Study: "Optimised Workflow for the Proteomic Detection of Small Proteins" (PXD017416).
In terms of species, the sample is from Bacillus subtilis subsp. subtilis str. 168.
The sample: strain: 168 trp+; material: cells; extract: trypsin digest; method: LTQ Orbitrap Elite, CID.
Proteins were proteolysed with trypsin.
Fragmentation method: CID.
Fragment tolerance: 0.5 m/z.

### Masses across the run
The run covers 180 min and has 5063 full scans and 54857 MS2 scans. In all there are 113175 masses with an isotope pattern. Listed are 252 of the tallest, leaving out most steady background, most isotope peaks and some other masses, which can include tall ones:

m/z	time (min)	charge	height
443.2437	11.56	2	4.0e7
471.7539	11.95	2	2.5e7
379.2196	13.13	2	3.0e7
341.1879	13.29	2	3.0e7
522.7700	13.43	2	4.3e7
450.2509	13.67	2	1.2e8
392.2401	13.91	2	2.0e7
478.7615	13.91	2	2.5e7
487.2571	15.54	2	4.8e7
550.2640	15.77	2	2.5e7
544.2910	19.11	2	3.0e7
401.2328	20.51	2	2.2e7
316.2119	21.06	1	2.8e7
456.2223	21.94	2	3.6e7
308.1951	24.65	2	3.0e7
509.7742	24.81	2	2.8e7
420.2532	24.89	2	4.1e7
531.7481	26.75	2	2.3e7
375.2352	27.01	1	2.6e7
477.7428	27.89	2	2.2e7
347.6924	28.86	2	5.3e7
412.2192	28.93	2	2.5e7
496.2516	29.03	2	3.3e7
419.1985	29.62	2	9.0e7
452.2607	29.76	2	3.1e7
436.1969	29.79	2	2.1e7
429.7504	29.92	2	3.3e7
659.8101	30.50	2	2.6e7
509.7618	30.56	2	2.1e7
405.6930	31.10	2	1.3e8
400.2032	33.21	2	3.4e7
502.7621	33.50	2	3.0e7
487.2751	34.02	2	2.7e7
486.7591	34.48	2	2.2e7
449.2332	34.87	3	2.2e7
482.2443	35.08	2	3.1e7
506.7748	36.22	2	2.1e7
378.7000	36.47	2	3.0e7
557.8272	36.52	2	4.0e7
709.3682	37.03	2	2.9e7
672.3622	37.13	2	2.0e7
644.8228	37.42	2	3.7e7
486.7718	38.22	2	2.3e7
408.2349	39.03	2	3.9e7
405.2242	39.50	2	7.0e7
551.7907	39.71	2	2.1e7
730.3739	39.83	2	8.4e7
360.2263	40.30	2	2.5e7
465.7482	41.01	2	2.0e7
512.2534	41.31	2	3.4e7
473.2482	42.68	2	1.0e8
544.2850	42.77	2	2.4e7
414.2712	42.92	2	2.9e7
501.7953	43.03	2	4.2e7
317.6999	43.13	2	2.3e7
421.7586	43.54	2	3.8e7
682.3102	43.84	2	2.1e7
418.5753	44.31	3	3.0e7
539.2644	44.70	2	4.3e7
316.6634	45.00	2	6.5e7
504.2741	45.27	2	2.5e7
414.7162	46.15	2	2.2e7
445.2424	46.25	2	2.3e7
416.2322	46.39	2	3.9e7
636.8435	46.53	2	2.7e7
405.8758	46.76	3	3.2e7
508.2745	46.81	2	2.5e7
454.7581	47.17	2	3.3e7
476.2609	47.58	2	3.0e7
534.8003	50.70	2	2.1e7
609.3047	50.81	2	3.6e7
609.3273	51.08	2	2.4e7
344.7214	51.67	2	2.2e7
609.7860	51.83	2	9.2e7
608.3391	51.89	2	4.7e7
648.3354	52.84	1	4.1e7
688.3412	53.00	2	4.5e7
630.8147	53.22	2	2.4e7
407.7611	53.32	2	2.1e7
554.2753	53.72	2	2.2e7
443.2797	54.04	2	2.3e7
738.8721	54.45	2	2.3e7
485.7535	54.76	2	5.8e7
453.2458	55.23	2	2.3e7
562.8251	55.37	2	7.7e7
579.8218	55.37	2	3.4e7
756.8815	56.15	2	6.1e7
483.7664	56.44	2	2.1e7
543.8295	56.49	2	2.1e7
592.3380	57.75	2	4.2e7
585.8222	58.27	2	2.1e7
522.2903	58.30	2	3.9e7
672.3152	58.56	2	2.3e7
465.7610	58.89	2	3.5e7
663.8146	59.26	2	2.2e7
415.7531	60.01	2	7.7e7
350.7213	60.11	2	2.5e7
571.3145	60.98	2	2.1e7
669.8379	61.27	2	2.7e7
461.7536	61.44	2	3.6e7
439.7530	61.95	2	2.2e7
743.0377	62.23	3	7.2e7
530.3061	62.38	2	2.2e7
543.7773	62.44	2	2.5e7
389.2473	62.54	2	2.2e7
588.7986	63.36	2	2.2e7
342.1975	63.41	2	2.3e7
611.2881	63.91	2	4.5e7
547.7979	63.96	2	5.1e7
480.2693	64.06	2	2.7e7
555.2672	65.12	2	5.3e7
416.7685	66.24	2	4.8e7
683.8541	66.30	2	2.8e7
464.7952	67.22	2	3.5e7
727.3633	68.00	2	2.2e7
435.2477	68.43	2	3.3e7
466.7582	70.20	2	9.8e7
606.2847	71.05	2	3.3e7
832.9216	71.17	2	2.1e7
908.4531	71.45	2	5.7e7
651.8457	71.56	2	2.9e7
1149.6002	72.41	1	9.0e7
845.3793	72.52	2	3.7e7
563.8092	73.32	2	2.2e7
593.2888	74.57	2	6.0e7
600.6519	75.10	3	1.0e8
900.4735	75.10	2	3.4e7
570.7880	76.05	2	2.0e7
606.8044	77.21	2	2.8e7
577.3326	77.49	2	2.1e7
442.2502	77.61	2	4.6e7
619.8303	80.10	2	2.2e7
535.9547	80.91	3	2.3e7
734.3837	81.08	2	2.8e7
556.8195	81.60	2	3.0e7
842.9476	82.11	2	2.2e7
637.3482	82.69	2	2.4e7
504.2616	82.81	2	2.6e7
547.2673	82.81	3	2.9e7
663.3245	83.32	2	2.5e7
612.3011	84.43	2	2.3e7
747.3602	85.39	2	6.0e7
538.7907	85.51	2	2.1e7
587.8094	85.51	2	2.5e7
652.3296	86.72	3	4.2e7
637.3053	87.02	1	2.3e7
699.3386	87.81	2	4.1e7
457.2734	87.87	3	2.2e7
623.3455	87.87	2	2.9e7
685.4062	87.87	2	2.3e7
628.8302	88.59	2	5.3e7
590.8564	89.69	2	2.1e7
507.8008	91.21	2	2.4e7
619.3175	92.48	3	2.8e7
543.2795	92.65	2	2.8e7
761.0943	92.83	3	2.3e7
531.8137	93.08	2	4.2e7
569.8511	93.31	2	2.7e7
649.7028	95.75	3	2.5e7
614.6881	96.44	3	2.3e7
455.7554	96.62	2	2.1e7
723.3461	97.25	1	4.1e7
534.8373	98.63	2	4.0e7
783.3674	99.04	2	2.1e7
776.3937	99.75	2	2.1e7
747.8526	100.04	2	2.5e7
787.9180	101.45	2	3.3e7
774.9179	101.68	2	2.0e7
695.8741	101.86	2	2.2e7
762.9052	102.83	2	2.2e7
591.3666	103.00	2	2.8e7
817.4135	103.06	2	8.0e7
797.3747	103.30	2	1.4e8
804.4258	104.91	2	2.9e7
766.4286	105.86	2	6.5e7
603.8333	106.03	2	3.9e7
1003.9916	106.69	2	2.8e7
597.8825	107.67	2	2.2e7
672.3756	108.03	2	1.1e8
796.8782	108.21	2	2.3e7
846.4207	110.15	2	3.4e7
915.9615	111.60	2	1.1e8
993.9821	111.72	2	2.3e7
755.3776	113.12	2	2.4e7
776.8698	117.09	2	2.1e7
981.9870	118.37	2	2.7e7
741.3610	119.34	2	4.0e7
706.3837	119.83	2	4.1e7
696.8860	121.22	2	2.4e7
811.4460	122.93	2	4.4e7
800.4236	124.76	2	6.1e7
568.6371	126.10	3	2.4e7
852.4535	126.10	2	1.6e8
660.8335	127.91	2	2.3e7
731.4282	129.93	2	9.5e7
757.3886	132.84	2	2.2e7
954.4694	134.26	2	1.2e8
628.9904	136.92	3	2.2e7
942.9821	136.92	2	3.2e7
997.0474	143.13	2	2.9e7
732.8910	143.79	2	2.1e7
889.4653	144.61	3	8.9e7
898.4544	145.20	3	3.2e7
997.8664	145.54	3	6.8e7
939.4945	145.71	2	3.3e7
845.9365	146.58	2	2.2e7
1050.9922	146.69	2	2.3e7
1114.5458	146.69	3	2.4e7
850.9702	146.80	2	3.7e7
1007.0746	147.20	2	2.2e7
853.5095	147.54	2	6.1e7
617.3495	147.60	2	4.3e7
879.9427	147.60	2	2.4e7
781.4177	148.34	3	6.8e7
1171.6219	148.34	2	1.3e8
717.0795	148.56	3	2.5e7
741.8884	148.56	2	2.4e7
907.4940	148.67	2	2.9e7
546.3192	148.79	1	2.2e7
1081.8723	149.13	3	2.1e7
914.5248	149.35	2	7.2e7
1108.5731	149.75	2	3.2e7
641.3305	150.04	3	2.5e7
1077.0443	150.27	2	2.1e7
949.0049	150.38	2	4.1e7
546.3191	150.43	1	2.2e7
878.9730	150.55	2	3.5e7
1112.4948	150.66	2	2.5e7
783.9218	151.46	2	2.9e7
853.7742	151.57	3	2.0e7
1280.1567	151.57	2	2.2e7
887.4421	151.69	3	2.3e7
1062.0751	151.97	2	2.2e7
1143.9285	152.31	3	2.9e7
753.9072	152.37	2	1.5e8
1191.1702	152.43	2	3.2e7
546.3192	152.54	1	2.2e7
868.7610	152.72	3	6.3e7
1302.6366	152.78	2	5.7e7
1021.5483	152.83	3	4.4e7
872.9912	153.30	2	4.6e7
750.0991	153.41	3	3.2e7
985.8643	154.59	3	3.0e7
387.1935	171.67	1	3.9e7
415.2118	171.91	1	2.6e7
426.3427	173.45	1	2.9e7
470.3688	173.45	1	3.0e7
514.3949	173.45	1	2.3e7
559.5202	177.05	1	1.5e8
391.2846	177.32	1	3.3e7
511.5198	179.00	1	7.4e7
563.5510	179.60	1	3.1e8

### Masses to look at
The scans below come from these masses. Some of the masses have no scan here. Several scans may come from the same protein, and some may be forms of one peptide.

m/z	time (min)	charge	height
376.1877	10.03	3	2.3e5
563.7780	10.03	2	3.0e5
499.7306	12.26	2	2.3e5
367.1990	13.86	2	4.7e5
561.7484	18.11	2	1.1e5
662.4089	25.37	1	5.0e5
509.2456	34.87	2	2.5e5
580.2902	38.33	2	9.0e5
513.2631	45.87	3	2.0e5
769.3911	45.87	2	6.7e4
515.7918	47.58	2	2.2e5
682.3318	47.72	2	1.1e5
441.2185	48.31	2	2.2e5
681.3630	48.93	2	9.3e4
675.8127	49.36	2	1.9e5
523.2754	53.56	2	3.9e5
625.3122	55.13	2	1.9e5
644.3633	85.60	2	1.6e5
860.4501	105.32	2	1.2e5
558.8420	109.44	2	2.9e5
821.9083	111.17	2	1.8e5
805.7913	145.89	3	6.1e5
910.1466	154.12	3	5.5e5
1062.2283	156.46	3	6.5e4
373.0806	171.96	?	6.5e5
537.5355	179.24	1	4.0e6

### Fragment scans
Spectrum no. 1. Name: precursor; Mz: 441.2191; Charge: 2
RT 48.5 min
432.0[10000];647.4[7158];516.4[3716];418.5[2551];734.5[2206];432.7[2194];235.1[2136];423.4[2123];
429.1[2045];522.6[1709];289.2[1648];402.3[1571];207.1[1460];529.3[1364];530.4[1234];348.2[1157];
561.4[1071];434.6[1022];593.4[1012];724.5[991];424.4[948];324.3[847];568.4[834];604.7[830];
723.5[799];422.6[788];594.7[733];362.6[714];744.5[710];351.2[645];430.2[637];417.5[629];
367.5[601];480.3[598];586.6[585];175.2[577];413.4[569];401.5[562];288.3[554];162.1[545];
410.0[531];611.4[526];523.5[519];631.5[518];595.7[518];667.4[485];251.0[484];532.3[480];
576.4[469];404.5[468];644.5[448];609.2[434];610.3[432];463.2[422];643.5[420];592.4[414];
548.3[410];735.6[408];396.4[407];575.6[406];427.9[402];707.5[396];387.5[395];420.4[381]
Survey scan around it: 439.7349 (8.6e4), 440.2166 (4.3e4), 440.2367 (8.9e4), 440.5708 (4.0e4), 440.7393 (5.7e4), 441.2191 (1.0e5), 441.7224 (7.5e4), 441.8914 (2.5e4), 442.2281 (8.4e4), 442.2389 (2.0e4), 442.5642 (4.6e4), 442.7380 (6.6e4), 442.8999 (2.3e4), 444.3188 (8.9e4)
Identified fragments: y_1 = 175.2 | y_2 = 289.2 | y_3 = 402.3 | y_4 = 516.4 | y_5 = 647.4 | y_5++ = 324.3 | y_6 = 734.5 | b_2 = 235.1 | b_4 = 480.3 | b_5 = 593.4 | b_6 = 707.5 | b_3-H2O = 348.2 | b_4-NH3 = 463.2 | b_5-NH3 = 576.4 | a_2 = 207.1 | precursor-H2O++ = 432.0 | y_6 isotope = 735.6
Peptide call: FSMNINR
Confidence in the match: 99%
Protein: Amidophosphoribosyltransferase (purF, P00497)

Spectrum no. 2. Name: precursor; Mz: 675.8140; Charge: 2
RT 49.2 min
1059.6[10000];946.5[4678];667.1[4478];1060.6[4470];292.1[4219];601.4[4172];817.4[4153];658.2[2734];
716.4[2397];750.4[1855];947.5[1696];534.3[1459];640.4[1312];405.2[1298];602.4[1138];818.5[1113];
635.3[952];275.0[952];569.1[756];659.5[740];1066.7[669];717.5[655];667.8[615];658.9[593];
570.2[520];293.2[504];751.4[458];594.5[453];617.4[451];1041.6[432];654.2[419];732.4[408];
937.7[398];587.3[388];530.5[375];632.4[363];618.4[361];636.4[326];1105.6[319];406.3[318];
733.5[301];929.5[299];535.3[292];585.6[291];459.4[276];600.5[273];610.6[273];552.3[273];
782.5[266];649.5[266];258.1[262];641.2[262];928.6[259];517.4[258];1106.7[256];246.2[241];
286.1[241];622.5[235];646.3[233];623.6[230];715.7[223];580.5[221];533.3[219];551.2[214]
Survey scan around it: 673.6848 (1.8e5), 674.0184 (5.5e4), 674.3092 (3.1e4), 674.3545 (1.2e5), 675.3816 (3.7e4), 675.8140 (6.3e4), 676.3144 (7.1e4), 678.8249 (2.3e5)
Identified fragments: y_2 = 246.2 | y_5 = 601.4 | y_6 = 716.4 | y_7 = 817.4 | y_8 = 946.5 | y_9 = 1059.6 | b_2 = 292.1 | b_3 = 405.2 | b_4 = 534.3 | b_5 = 635.3 | b_6 = 750.4 | b_9 = 1105.6 | b_2-NH3 = 275.0 | b_4-NH3 = 517.4 | b_5-H2O = 617.4 | b_6-H2O = 732.4 | precursor-H2O++ = 667.1 | b_3 isotope = 406.3 | b_4 isotope = 535.3 | y_5 isotope = 602.4 | b_5 isotope = 636.4 | y_6 isotope = 717.5 | b_6 isotope = 751.4 | y_7 isotope = 818.5 | y_8 isotope = 947.5 | y_9 isotope = 1060.6 | b_9 isotope = 1106.7
Peptide call: YQLETDPEEAR
Confidence in the match: 99%
Protein: Chromosome partition protein Smc (smc, P51834)

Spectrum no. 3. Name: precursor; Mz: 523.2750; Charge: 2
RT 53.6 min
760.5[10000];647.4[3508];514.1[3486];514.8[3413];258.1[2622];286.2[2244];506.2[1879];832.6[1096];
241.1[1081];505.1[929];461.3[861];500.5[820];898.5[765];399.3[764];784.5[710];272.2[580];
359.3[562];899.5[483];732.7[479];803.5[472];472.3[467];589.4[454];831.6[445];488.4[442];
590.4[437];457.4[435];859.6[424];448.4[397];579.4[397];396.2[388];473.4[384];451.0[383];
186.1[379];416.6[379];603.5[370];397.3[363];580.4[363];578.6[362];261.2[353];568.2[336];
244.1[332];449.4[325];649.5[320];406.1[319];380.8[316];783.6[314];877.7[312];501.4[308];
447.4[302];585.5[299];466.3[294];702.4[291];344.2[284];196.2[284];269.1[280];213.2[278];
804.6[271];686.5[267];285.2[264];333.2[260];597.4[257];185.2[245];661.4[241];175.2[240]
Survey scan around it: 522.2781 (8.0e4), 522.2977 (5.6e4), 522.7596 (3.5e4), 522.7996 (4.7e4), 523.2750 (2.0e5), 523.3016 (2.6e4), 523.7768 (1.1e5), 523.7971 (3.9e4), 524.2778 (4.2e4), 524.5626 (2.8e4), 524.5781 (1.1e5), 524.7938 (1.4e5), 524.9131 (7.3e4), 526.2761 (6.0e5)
Identified fragments: y_1 = 175.2 | y_3 = 333.2 | y_4 = 461.3 | y_6 = 647.4 | y_7 = 760.5 | y_8 = 859.6 | b_2 = 286.2 | b_3 = 399.3 | b_5 = 585.5 | a_2 = 258.1 | precursor-H2O++ = 514.1
Peptide call: WVLGEQSAR
Confidence in the match: 99%
Protein: Chromosome partition protein Smc (smc, P51834)

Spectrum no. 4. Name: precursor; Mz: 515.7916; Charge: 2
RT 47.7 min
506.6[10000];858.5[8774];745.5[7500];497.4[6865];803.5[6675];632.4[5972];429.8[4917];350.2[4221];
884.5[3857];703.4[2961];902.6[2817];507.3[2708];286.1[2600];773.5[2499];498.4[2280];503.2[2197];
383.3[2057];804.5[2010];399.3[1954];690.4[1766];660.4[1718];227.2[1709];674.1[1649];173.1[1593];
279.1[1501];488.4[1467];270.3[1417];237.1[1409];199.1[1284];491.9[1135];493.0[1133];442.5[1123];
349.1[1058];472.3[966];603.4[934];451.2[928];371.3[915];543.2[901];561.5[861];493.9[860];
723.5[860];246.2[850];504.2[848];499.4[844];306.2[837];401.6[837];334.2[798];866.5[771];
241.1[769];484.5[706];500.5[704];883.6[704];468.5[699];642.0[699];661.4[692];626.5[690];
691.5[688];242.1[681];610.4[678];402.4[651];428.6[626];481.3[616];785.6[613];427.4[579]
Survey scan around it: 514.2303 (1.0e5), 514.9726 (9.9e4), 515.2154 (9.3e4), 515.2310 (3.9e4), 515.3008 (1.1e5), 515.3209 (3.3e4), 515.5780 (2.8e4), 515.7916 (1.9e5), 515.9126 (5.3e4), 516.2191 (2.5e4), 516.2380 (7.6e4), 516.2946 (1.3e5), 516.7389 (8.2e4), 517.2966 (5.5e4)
Identified fragments: y_2 = 246.2 | y_4 = 503.2 | y_5 = 632.4 | y_6 = 745.5 | y_7 = 858.5 | y_7++ = 429.8 | b_2 = 173.1 | b_3 = 286.1 | b_4 = 399.3 | b_7 = 785.6 | b_8 = 884.5 | b_8-H2O = 866.5 | precursor-H2O++ = 506.6 | y_4 isotope = 504.2
Peptide call: TALLEQEVK
Confidence in the match: 99%
Protein: Chromosome partition protein Smc (smc, P51834)

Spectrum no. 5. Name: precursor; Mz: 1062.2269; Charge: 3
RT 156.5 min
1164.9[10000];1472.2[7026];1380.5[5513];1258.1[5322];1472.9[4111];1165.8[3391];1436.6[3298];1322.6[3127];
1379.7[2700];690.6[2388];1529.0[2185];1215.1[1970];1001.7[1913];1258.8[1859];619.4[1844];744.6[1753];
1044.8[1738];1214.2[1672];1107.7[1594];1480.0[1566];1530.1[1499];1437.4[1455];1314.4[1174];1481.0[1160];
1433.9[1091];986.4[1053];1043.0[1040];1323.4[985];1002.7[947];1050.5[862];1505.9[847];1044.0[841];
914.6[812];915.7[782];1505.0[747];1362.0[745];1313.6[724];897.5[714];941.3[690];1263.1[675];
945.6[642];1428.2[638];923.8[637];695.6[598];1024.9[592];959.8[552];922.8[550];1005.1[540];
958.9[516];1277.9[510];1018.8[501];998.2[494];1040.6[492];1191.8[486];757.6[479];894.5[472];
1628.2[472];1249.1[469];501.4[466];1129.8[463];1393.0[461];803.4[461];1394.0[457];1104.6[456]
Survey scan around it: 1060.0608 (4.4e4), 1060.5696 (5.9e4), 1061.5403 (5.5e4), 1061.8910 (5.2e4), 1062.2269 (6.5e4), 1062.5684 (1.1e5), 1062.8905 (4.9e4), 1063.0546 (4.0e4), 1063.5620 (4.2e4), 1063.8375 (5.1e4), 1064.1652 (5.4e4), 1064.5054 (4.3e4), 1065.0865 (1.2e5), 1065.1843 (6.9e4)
Identified fragments: y_16++ = 922.8 | y_17++ = 986.4 | y_18++ = 1043.0 | y_19++ = 1107.7 | y_20++ = 1164.9 | y_21++ = 1215.1 | y_22++ = 1258.1 | y_23++ = 1322.6 | y_24++ = 1380.5 | y_25++ = 1436.6 | y_26++ = 1472.2 | b_7 = 757.6 | b_27++ = 1505.9
Peptide call: IQALDESVDELQQ(+0.98)VLLVTSEELEKLEGR
Confidence in the match: 40%
Next best: IQALDESVDELQQVLLVTSEELEKLEGR via the M+1 peak (confidence 35%); IQALDESVDELQ(+0.98)QVLLVTSEELEKLEGR (confidence 15%)
The extra dalton could be deamidation or an isotope peak.
Protein: Chromosome partition protein Smc (smc, P51834)

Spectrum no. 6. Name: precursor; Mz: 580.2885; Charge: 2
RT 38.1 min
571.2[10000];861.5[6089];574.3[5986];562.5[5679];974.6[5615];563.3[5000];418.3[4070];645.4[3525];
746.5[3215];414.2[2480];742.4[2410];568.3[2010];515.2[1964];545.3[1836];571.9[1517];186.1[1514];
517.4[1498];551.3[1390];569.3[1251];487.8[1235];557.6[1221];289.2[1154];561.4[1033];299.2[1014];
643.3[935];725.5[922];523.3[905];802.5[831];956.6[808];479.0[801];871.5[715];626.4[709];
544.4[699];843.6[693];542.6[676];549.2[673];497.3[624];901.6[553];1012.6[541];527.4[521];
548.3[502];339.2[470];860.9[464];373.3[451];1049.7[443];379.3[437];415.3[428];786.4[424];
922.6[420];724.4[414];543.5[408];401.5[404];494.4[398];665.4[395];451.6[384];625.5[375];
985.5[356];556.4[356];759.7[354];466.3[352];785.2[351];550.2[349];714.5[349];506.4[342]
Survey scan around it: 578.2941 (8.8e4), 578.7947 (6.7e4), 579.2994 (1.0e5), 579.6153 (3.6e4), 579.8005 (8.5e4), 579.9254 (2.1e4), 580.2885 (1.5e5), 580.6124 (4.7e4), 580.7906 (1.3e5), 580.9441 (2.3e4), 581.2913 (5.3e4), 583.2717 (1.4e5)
Identified fragments: y_2 = 289.2 | y_3 = 418.3 | y_4 = 517.4 | y_5 = 574.3 | y_6 = 645.4 | y_7 = 746.5 | y_8 = 861.5 | y_9 = 974.6 | y_9++ = 487.8 | y_10++ = 523.3 | b_2 = 186.1 | b_3 = 299.2 | b_4 = 414.2 | b_5 = 515.2 | b_7 = 643.3 | b_8 = 742.4 | b_9 = 871.5 | b_10 = 985.5 | y_5-H2O = 556.4 | y_9-H2O++ = 479.0 | b_5-H2O = 497.3 | b_6-H2O = 568.3 | b_8-H2O = 724.4 | a_8 = 714.5 | precursor-H2O++ = 571.2 | b_4 isotope = 415.3
Peptide call: (+57.02)-GALDTAGVENR
Confidence in the match: 65%
Next best: none of these (confidence 35%)
Protein: Small ribosomal subunit protein uS12 (rpsL, P21472), if the peptide is right

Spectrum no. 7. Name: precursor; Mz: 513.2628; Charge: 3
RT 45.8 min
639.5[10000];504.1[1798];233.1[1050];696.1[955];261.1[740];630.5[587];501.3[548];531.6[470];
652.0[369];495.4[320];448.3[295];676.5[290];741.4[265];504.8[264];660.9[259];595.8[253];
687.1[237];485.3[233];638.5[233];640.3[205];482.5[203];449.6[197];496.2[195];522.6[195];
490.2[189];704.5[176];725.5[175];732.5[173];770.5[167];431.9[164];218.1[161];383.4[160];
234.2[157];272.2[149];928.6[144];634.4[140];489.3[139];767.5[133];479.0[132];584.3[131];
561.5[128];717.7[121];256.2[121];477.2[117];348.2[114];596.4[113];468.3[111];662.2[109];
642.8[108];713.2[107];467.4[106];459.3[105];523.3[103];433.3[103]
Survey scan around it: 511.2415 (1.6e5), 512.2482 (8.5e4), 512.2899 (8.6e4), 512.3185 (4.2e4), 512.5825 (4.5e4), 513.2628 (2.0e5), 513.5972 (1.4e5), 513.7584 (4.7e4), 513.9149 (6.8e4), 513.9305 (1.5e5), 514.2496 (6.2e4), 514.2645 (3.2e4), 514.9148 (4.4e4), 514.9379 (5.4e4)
Identified fragments: y_4 = 448.3 | y_6 = 676.5 | y_9++ = 531.6 | y_10++ = 595.8 | y_11++ = 639.5 | y_12++ = 696.1 | b_2 = 261.1 | b_11++ = 660.9 | y_11-H2O++ = 630.5 | b_11-H2O++ = 652.0 | a_2 = 233.1
Peptide call: FLSEQKEDLTEAK
Confidence in the match: 99%
Protein: Chromosome partition protein Smc (smc, P51834)

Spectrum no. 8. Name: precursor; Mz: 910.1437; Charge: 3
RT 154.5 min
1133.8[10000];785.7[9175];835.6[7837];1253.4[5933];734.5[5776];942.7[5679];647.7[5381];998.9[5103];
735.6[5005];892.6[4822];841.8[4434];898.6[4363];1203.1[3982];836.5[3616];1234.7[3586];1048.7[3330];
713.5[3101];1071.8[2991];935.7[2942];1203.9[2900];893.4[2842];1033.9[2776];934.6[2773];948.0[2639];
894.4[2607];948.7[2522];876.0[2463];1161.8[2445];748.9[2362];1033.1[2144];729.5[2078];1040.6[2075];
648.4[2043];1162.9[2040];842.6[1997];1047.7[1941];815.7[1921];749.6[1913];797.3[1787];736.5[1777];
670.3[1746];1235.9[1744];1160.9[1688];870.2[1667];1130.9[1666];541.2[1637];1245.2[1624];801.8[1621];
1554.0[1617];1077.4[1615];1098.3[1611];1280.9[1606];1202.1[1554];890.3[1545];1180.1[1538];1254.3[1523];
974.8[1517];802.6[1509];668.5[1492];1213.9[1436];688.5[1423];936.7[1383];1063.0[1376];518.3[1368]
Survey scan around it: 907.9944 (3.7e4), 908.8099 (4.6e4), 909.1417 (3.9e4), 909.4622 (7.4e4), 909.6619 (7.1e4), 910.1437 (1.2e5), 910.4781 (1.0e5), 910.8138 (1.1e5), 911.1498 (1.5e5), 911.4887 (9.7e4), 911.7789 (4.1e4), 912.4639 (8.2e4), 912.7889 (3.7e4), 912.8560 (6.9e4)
Identified fragments: y_4 = 518.3 | y_5 = 647.7 | y_6 = 734.5 | y_7 = 835.6 | y_8 = 934.6 | y_9 = 1047.7 | y_10 = 1160.9 | b_6 = 670.3 | b_11 = 1213.9 | b_15++ = 841.8 | b_17++ = 948.0 | b_21-H2O++ = 1161.8 | y_7 isotope = 836.5
Peptide call: IQALDESVDELQQVLLVTSEELEK
Confidence in the match: 90%
Protein: Chromosome partition protein Smc (smc, P51834)

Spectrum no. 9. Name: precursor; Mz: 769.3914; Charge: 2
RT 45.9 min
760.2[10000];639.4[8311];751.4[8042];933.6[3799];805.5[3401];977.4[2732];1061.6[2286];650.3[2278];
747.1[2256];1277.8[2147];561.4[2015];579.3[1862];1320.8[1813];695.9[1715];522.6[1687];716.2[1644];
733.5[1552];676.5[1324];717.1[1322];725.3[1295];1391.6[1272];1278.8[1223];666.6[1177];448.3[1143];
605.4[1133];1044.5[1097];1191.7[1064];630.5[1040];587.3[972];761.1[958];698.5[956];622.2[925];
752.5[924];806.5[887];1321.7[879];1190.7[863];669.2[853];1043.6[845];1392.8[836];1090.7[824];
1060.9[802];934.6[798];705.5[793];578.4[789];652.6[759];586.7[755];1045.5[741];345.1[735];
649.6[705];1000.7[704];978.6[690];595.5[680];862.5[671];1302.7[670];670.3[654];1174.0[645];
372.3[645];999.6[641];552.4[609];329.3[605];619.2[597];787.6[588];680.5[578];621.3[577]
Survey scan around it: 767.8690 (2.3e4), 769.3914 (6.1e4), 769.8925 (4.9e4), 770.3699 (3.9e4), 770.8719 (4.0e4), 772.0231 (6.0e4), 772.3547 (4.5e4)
The same neutral mass as scan 7, at another charge and at about the same time. Recurring here: that scan's y_4, y_6, y_11++ and y_12++.
Identified fragments: y_4 = 448.3 | y_5 = 561.4 | y_6 = 676.5 | y_7 = 805.5 | y_8 = 933.6 | y_9 = 1061.6 | y_10 = 1190.7 | y_11 = 1277.8 | y_11++ = 639.4 | y_12++ = 695.9 | b_5 = 605.4 | b_6 = 733.5 | b_7 = 862.5 | b_8 = 977.4 | b_9 = 1090.7 | b_10 = 1191.7 | b_11 = 1320.8 | y_3-H2O = 329.3 | b_5-H2O = 587.3 | b_11-H2O = 1302.7 | a_6 = 705.5 | precursor-H2O++ = 760.2 | y_7 isotope = 806.5 | y_8 isotope = 934.6 | y_11 isotope = 1278.8 | b_11 isotope = 1321.7
Peptide call: FLSEQKEDLTEAK
Confidence in the match: 99%
Protein: Chromosome partition protein Smc (smc, P51834)

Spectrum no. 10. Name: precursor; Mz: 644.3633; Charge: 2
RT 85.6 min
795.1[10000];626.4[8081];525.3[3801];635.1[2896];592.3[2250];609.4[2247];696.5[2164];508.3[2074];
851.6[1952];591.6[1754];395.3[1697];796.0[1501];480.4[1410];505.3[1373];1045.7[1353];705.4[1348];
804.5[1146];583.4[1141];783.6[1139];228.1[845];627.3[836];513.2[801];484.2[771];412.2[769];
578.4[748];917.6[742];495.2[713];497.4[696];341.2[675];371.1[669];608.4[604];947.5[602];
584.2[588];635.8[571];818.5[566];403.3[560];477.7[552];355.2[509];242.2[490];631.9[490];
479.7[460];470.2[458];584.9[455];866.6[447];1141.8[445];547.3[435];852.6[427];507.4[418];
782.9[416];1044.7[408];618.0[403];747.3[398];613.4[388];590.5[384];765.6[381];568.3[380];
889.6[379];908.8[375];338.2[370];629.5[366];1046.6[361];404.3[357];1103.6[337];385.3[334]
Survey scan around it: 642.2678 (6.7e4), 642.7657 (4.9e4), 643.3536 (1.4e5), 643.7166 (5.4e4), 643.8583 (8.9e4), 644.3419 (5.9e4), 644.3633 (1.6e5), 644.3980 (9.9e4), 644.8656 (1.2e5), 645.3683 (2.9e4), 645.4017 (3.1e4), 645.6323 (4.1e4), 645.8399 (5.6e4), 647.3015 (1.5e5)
Identified fragments: y_4 = 505.3 | y_5 = 592.3 | y_6 = 705.4 | y_7 = 818.5 | y_8 = 947.5 | b_3 = 228.1 | b_4 = 341.2 | b_5 = 470.2 | b_6 = 583.4 | b_7 = 696.5 | b_8 = 783.6 | b_8-H2O = 765.6 | b_9-H2O = 866.6 | b_6 isotope = 584.2
Peptide call: GAVLELISTEQK
Confidence in the match: 99%
Protein: Chromosome partition protein Smc (smc, P51834)

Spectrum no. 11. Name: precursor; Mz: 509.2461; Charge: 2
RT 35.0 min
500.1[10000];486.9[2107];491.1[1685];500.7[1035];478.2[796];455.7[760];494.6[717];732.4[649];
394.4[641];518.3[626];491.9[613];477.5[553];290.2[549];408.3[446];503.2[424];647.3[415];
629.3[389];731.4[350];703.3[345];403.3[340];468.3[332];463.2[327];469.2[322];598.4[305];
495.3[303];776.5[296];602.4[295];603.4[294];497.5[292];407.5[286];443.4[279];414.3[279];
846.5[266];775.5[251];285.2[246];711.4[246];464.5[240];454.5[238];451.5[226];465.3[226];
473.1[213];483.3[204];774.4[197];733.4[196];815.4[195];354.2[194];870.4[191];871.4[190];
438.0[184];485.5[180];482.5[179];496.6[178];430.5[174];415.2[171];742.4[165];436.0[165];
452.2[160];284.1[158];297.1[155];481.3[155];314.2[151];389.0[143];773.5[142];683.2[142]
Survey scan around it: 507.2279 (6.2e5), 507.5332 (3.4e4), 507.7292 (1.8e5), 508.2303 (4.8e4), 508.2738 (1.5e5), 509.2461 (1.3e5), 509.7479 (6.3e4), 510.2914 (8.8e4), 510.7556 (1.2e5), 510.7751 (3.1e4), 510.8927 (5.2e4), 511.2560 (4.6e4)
Identified fragments: y_2 = 290.2 | y_3 = 403.3 | y_4 = 518.3 | y_5 = 647.3 | y_5-H2O = 629.3 | b_4-NH3 = 483.3 | b_5-NH3 = 598.4 | b_6-NH3 = 711.4 | precursor-H2O++ = 500.1
Peptide call: QLEEDIDR
Confidence in the match: 98%
Protein: Chromosome partition protein Smc (smc, P51834)

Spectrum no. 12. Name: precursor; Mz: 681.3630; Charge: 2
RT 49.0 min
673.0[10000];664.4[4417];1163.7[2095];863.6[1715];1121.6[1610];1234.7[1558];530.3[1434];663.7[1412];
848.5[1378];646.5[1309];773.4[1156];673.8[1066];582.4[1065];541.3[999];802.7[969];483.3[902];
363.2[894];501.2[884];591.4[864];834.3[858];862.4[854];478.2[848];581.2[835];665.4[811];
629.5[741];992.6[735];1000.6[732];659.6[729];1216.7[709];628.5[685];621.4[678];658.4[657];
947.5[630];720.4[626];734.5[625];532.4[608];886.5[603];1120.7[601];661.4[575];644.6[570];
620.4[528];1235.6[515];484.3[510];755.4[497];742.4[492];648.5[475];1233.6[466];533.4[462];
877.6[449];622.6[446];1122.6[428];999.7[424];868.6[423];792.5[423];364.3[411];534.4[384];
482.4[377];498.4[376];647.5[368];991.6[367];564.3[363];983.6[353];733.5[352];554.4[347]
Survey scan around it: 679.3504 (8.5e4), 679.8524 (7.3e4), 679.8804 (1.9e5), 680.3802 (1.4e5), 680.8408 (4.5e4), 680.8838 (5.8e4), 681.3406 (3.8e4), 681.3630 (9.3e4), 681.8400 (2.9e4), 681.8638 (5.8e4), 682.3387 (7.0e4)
Identified fragments: y_3 = 363.2 | y_6 = 620.4 | y_7 = 733.5 | y_8 = 862.4 | y_9 = 991.6 | y_10 = 1120.7 | y_11 = 1233.6 | b_6 = 742.4 | b_9 = 999.7 | y_11-NH3 = 1216.7 | b_4-H2O = 482.4 | b_4-NH3 = 483.3
Peptide call: KLEEELSAVSEK
Confidence in the match: 99%
Protein: Chromosome partition protein Smc (smc, P51834)

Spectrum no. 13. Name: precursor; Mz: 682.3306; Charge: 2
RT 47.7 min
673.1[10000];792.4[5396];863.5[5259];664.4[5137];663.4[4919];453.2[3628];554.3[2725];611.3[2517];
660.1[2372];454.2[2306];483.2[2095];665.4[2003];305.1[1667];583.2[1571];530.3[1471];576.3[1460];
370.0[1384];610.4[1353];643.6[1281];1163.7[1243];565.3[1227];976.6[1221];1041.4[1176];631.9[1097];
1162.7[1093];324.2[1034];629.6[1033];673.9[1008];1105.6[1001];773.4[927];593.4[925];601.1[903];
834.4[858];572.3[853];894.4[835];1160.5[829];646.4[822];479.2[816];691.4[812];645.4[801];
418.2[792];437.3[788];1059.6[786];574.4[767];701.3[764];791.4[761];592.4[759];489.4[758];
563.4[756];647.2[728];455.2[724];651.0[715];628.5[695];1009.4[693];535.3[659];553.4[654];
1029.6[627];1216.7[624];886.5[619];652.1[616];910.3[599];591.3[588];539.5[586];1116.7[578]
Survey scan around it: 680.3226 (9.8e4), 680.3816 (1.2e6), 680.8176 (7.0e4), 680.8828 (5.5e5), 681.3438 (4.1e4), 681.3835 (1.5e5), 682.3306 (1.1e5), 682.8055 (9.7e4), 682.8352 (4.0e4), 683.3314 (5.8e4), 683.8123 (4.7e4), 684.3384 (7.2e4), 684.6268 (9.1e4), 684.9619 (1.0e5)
Identified fragments: y_3 = 305.1 | y_4 = 418.2 | y_5 = 489.4 | y_6 = 576.3 | y_7 = 663.4 | y_8 = 792.4 | y_9 = 863.5 | y_10 = 976.6 | y_11 = 1105.6 | y_11++ = 553.4 | b_5 = 572.3 | b_6 = 701.3 | b_10 = 1059.6 | y_7-NH3 = 646.4 | y_12-H2O = 1216.7 | b_4-H2O = 483.2 | b_5-H2O = 554.3 | b_10-H2O = 1041.4 | precursor-H2O++ = 673.1
Peptide call: EEELAESSAISAK
Confidence in the match: 99%
Protein: Chromosome partition protein Smc (smc, P51834)

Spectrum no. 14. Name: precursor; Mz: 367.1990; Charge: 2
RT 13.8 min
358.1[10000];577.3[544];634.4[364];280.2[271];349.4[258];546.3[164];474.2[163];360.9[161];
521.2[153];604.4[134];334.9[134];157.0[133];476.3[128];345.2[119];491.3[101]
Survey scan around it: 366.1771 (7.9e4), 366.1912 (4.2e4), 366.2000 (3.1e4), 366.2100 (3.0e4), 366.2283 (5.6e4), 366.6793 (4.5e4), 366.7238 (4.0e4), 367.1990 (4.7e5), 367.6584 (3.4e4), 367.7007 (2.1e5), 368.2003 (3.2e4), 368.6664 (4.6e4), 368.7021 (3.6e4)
Identified fragments: y_3 = 345.2 | y_5 = 577.3 | y_6 = 634.4 | y_5-H2O++ = 280.2 | precursor-H2O++ = 358.1
Peptide call: VGTMTPK
Confidence in the match: 85%
Next best: none of these (confidence 15%)
Protein: Small ribosomal subunit protein uS12 (rpsL, P21472)

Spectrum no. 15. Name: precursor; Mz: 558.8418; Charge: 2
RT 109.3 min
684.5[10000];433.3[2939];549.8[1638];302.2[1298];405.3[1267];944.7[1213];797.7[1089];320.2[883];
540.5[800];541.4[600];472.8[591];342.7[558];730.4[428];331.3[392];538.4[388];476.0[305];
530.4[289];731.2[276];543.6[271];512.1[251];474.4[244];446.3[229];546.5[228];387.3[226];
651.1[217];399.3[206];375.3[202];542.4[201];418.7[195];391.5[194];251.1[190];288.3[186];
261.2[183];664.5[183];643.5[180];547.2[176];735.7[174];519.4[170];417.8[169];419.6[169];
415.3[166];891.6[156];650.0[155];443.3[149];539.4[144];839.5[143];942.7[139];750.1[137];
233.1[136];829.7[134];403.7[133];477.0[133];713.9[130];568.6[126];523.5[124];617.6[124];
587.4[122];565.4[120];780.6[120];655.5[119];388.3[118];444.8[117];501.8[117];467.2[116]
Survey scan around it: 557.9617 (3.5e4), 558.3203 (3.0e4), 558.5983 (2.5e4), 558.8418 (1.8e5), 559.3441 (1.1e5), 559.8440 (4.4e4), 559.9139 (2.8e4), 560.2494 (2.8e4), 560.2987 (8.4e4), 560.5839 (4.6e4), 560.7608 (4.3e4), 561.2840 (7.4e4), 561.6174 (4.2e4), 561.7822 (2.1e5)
Identified fragments: y_3 = 387.3 | y_4 = 474.4 | y_6 = 684.5 | y_7 = 797.7 | y_7++ = 399.3 | y_8 = 944.7 | b_3 = 320.2 | b_4 = 433.3 | b_5 = 530.4 | b_7 = 730.4 | b_3-H2O = 302.2 | a_4 = 405.3 | precursor-H2O++ = 549.8
Peptide call: ATFLPLSVIR
Confidence in the match: 99%
Protein: Chromosome partition protein Smc (smc, P51834)

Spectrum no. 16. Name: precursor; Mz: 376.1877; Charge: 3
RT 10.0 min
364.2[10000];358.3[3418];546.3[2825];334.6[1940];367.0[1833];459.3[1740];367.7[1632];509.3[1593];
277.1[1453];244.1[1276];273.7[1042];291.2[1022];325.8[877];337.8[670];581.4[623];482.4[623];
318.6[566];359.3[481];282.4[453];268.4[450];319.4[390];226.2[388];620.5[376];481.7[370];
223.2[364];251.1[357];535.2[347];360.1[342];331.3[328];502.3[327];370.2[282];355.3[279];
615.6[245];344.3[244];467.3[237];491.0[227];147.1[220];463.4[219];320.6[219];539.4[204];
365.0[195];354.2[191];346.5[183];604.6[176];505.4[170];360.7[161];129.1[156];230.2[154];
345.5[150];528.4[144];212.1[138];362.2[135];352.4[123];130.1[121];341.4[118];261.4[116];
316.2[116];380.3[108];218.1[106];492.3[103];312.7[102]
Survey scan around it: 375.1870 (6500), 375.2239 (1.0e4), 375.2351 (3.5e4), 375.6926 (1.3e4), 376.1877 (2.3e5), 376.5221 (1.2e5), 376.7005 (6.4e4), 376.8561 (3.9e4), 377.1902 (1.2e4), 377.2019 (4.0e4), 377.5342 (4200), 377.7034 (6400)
Identified fragments: y_1 = 147.1 | y_4 = 459.3 | y_5 = 546.3 | y_5++ = 273.7 | b_5 = 581.4 | b_5++ = 291.2 | b_6++ = 334.6 | y_3-NH3 = 355.3 | b_6-H2O++ = 325.8
Peptide call: EHTNVSSPQK
Confidence in the match: 95%
Protein: Small ribosomal subunit protein uS12 (rpsL, P21472)

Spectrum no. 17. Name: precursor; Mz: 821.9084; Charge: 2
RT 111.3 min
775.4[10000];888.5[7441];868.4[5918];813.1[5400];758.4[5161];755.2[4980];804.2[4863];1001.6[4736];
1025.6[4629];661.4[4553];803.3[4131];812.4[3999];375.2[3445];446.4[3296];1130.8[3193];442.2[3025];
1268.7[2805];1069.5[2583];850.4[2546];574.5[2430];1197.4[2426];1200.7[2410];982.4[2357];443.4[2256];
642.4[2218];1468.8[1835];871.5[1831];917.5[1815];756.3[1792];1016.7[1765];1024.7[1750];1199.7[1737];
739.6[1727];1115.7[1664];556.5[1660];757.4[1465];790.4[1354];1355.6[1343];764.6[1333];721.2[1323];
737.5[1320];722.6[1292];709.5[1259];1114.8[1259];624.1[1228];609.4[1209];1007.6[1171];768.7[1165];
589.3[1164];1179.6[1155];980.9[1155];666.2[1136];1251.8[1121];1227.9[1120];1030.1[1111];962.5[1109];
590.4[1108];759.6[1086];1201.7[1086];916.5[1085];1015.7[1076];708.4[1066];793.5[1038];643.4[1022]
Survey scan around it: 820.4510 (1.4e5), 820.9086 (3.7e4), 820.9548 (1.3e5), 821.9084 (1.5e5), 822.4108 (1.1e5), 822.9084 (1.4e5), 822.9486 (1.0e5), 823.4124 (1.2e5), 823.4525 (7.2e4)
Identified fragments: y_3 = 375.2 | y_4 = 446.4 | y_5 = 574.5 | y_6 = 661.4 | y_7 = 775.4 | y_8 = 888.5 | y_9 = 1001.6 | y_10 = 1130.8 | y_12++ = 721.2 | b_5 = 642.4 | b_6 = 755.2 | b_7 = 868.4 | b_8 = 982.4 | b_9 = 1069.5 | b_10 = 1197.4 | b_11 = 1268.7 | b_12 = 1355.6 | b_13 = 1468.8 | y_8-NH3 = 871.5 | b_6-H2O = 737.5 | b_7-H2O = 850.4 | b_10-H2O = 1179.6 | precursor-H2O++ = 813.1 | b_5 isotope = 643.4 | b_6 isotope = 756.3
Peptide call: SDYFELLNSQASIR
Confidence in the match: 99%
Protein: Chromosome partition protein Smc (smc, P51834)

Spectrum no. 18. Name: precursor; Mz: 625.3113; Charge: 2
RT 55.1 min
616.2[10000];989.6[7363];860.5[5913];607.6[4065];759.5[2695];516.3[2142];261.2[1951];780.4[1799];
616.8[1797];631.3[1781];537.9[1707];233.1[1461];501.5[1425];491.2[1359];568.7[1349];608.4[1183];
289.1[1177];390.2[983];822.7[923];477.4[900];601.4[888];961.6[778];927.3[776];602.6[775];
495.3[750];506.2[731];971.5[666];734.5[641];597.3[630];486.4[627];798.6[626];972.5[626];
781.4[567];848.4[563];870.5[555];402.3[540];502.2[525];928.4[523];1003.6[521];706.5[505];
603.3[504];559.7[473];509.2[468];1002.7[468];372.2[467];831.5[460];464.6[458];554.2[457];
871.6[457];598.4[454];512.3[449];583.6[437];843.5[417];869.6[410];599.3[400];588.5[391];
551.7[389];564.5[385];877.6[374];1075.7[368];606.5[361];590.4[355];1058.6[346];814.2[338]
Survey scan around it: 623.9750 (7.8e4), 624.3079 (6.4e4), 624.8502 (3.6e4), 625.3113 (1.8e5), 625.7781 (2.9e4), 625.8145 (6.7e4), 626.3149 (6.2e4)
Identified fragments: y_2 = 289.1 | y_3 = 402.3 | y_4 = 516.3 | y_5 = 631.3 | y_6 = 759.5 | y_7 = 860.5 | y_8 = 989.6 | y_9++ = 568.7 | b_2 = 261.2 | b_3 = 390.2 | b_4 = 491.2 | b_6 = 734.5 | b_7 = 848.4 | b_8 = 961.6 | b_9 = 1075.7 | y_7-NH3 = 843.5 | y_8-H2O = 971.5 | b_3-H2O = 372.2 | b_5-H2O = 601.4 | b_7-NH3 = 831.5 | b_9-NH3 = 1058.6 | a_2 = 233.1 | precursor-H2O++ = 616.2
Peptide call: LFETQDNLNR
Confidence in the match: 99%
Protein: Chromosome partition protein Smc (smc, P51834)

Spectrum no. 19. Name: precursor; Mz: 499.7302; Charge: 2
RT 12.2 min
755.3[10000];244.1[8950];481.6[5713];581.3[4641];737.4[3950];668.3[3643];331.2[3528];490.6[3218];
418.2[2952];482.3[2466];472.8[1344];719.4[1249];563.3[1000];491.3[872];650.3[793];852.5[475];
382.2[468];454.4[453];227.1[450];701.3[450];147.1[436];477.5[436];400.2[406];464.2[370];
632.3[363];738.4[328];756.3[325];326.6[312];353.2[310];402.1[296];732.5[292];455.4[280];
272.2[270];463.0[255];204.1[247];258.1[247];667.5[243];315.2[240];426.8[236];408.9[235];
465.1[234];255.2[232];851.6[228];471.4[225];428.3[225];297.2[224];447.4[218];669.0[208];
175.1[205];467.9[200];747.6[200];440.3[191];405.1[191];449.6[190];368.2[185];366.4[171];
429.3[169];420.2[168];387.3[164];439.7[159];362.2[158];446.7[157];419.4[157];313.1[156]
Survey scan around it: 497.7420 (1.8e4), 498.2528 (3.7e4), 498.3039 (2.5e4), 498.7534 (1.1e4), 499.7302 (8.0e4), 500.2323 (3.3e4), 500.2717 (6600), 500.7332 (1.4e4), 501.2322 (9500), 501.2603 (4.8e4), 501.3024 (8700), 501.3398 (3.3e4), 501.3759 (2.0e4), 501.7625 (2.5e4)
Against scan 16, the neutral mass is about 128.10 Da lighter. Shared peaks include scan 16's b_5. Shifted by that mass: scan 16's y_4 to 331.2 (y_3 here), y_5 to 418.2 (y_4 here).
Identified fragments: y_1 = 147.1 | y_2 = 244.1 | y_3 = 331.2 | y_4 = 418.2 | y_7 = 732.5 | b_4 = 482.3 | b_5 = 581.3 | b_6 = 668.3 | b_7 = 755.3 | y_2-NH3 = 227.1 | y_4-H2O = 400.2 | b_4-H2O = 464.2 | b_5-H2O = 563.3 | b_6-H2O = 650.3 | b_7-H2O = 737.4 | precursor-H2O++ = 490.6 | b_7 isotope = 756.3
Peptide call: EHTNVSSPQ
Confidence in the match: 99%
Protein: Small ribosomal subunit protein uS12 (rpsL, P21472)

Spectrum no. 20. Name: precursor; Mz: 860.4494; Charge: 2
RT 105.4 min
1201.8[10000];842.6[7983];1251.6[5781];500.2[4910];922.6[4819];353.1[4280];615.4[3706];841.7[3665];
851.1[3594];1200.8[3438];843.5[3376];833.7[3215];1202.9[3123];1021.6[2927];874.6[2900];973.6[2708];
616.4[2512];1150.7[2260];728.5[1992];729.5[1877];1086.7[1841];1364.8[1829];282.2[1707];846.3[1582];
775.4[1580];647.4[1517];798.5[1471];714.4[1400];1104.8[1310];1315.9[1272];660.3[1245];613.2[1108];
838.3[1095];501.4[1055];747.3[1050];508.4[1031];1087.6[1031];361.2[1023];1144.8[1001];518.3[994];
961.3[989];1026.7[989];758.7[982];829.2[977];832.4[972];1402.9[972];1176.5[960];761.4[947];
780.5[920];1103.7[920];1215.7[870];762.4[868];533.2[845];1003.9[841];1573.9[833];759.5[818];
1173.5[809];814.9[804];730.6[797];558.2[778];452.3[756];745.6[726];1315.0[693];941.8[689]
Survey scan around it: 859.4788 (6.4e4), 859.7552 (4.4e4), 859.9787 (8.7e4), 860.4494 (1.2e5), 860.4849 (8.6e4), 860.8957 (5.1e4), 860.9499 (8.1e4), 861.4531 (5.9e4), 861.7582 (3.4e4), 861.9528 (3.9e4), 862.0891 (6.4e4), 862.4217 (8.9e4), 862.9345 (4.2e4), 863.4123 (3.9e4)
Identified fragments: y_6 = 647.4 | y_7 = 775.4 | y_8 = 922.6 | y_9 = 1021.6 | y_10 = 1150.7 | y_11 = 1251.6 | y_12 = 1364.8 | b_8 = 798.5 | b_15 = 1573.9 | b_5-NH3 = 452.3 | b_8-H2O = 780.5 | precursor-H2O++ = 851.1
Peptide call: GQGLITEVFQNGELSK
Confidence in the match: 99%
Protein: Amidophosphoribosyltransferase (purF, P00497)

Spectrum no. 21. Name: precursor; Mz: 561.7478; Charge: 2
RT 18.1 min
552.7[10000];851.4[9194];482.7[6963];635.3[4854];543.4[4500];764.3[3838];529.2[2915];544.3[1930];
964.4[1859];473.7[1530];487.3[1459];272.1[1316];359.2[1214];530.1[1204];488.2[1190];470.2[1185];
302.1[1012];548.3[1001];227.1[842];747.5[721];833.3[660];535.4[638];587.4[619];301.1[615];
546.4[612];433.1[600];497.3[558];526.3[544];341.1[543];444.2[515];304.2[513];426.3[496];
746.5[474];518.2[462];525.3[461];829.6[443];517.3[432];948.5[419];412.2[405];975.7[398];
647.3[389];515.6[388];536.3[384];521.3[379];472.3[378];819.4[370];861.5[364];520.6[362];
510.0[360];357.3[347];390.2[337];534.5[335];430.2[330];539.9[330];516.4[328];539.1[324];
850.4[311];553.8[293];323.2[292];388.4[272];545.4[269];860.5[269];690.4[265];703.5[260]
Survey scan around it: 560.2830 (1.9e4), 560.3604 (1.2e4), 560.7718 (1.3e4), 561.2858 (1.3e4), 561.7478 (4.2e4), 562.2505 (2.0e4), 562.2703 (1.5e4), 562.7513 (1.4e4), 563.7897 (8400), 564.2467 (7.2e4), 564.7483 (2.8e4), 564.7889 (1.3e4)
Identified fragments: y_2 = 304.2 | y_3 = 433.1 | y_4 = 548.3 | y_5 = 635.3 | y_6 = 764.3 | y_7 = 851.4 | y_8 = 964.4 | y_8++ = 482.7 | y_9++ = 518.2 | b_3 = 272.1 | b_4 = 359.2 | b_5 = 488.2 | b_7 = 690.4 | b_8 = 819.4 | b_9 = 948.5 | y_7-H2O = 833.3 | y_8-H2O++ = 473.7 | b_4-H2O = 341.1 | b_5-H2O = 470.2 | precursor-H2O++ = 552.7
Peptide call: SALSESDEER
Confidence in the match: 99%
Protein: Chromosome partition protein Smc (smc, P51834)

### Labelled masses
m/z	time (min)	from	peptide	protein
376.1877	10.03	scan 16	EHTNVSSPQK	rpsL
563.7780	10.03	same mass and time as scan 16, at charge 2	EHTNVSSPQK	rpsL
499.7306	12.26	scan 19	EHTNVSSPQ	rpsL
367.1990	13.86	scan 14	VGTMTPK	rpsL
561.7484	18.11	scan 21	SALSESDEER	smc
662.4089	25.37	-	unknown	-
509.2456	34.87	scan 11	QLEEDIDR	smc
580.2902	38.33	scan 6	(+57.02)-GALDTAGVENR (uncertain)	rpsL, if the peptide is right
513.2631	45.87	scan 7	FLSEQKEDLTEAK	smc
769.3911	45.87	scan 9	FLSEQKEDLTEAK	smc
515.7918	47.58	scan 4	TALLEQEVK	smc
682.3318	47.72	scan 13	EEELAESSAISAK	smc
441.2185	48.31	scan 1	FSMNINR	purF
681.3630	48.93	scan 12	KLEEELSAVSEK	smc
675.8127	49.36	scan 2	YQLETDPEEAR	smc
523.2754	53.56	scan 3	WVLGEQSAR	smc
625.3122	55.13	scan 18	LFETQDNLNR	smc
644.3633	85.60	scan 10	GAVLELISTEQK	smc
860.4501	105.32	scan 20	GQGLITEVFQNGELSK	purF
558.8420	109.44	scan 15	ATFLPLSVIR	smc
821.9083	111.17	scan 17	SDYFELLNSQASIR	smc
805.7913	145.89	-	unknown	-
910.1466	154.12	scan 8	IQALDESVDELQQVLLVTSEELEK	smc
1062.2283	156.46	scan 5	IQALDESVDELQQ(+0.98)VLLVTSEELEKLEGR (uncertain)	smc
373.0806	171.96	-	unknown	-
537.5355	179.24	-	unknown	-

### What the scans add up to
- Scans 1 and 20: 2 peptides of Amidophosphoribosyltransferase (purF, P00497). These scans cover residues 57-72 and 238-244 of its 476 residues.
- Scans 2, 3, 4, 5, 7, 8, 9, 10, 11, 12, 13, 15, 17, 18 and 21: 14 peptides of Chromosome partition protein Smc (smc, P51834). These scans cover residues 46-54, 181-190, 253-265, 276-303, 383-396, 522-533, 572-581, 693-701, 757-766, 772-783, 786-793, 960-970 and 1003-1015 of its 1186 residues.
- Scans 14, 16 and 19: 3 peptides of Small ribosomal subunit protein uS12 (rpsL, P21472). These scans cover residues 34-43 and 50-56 of its 138 residues. Scan 6 may belong here too.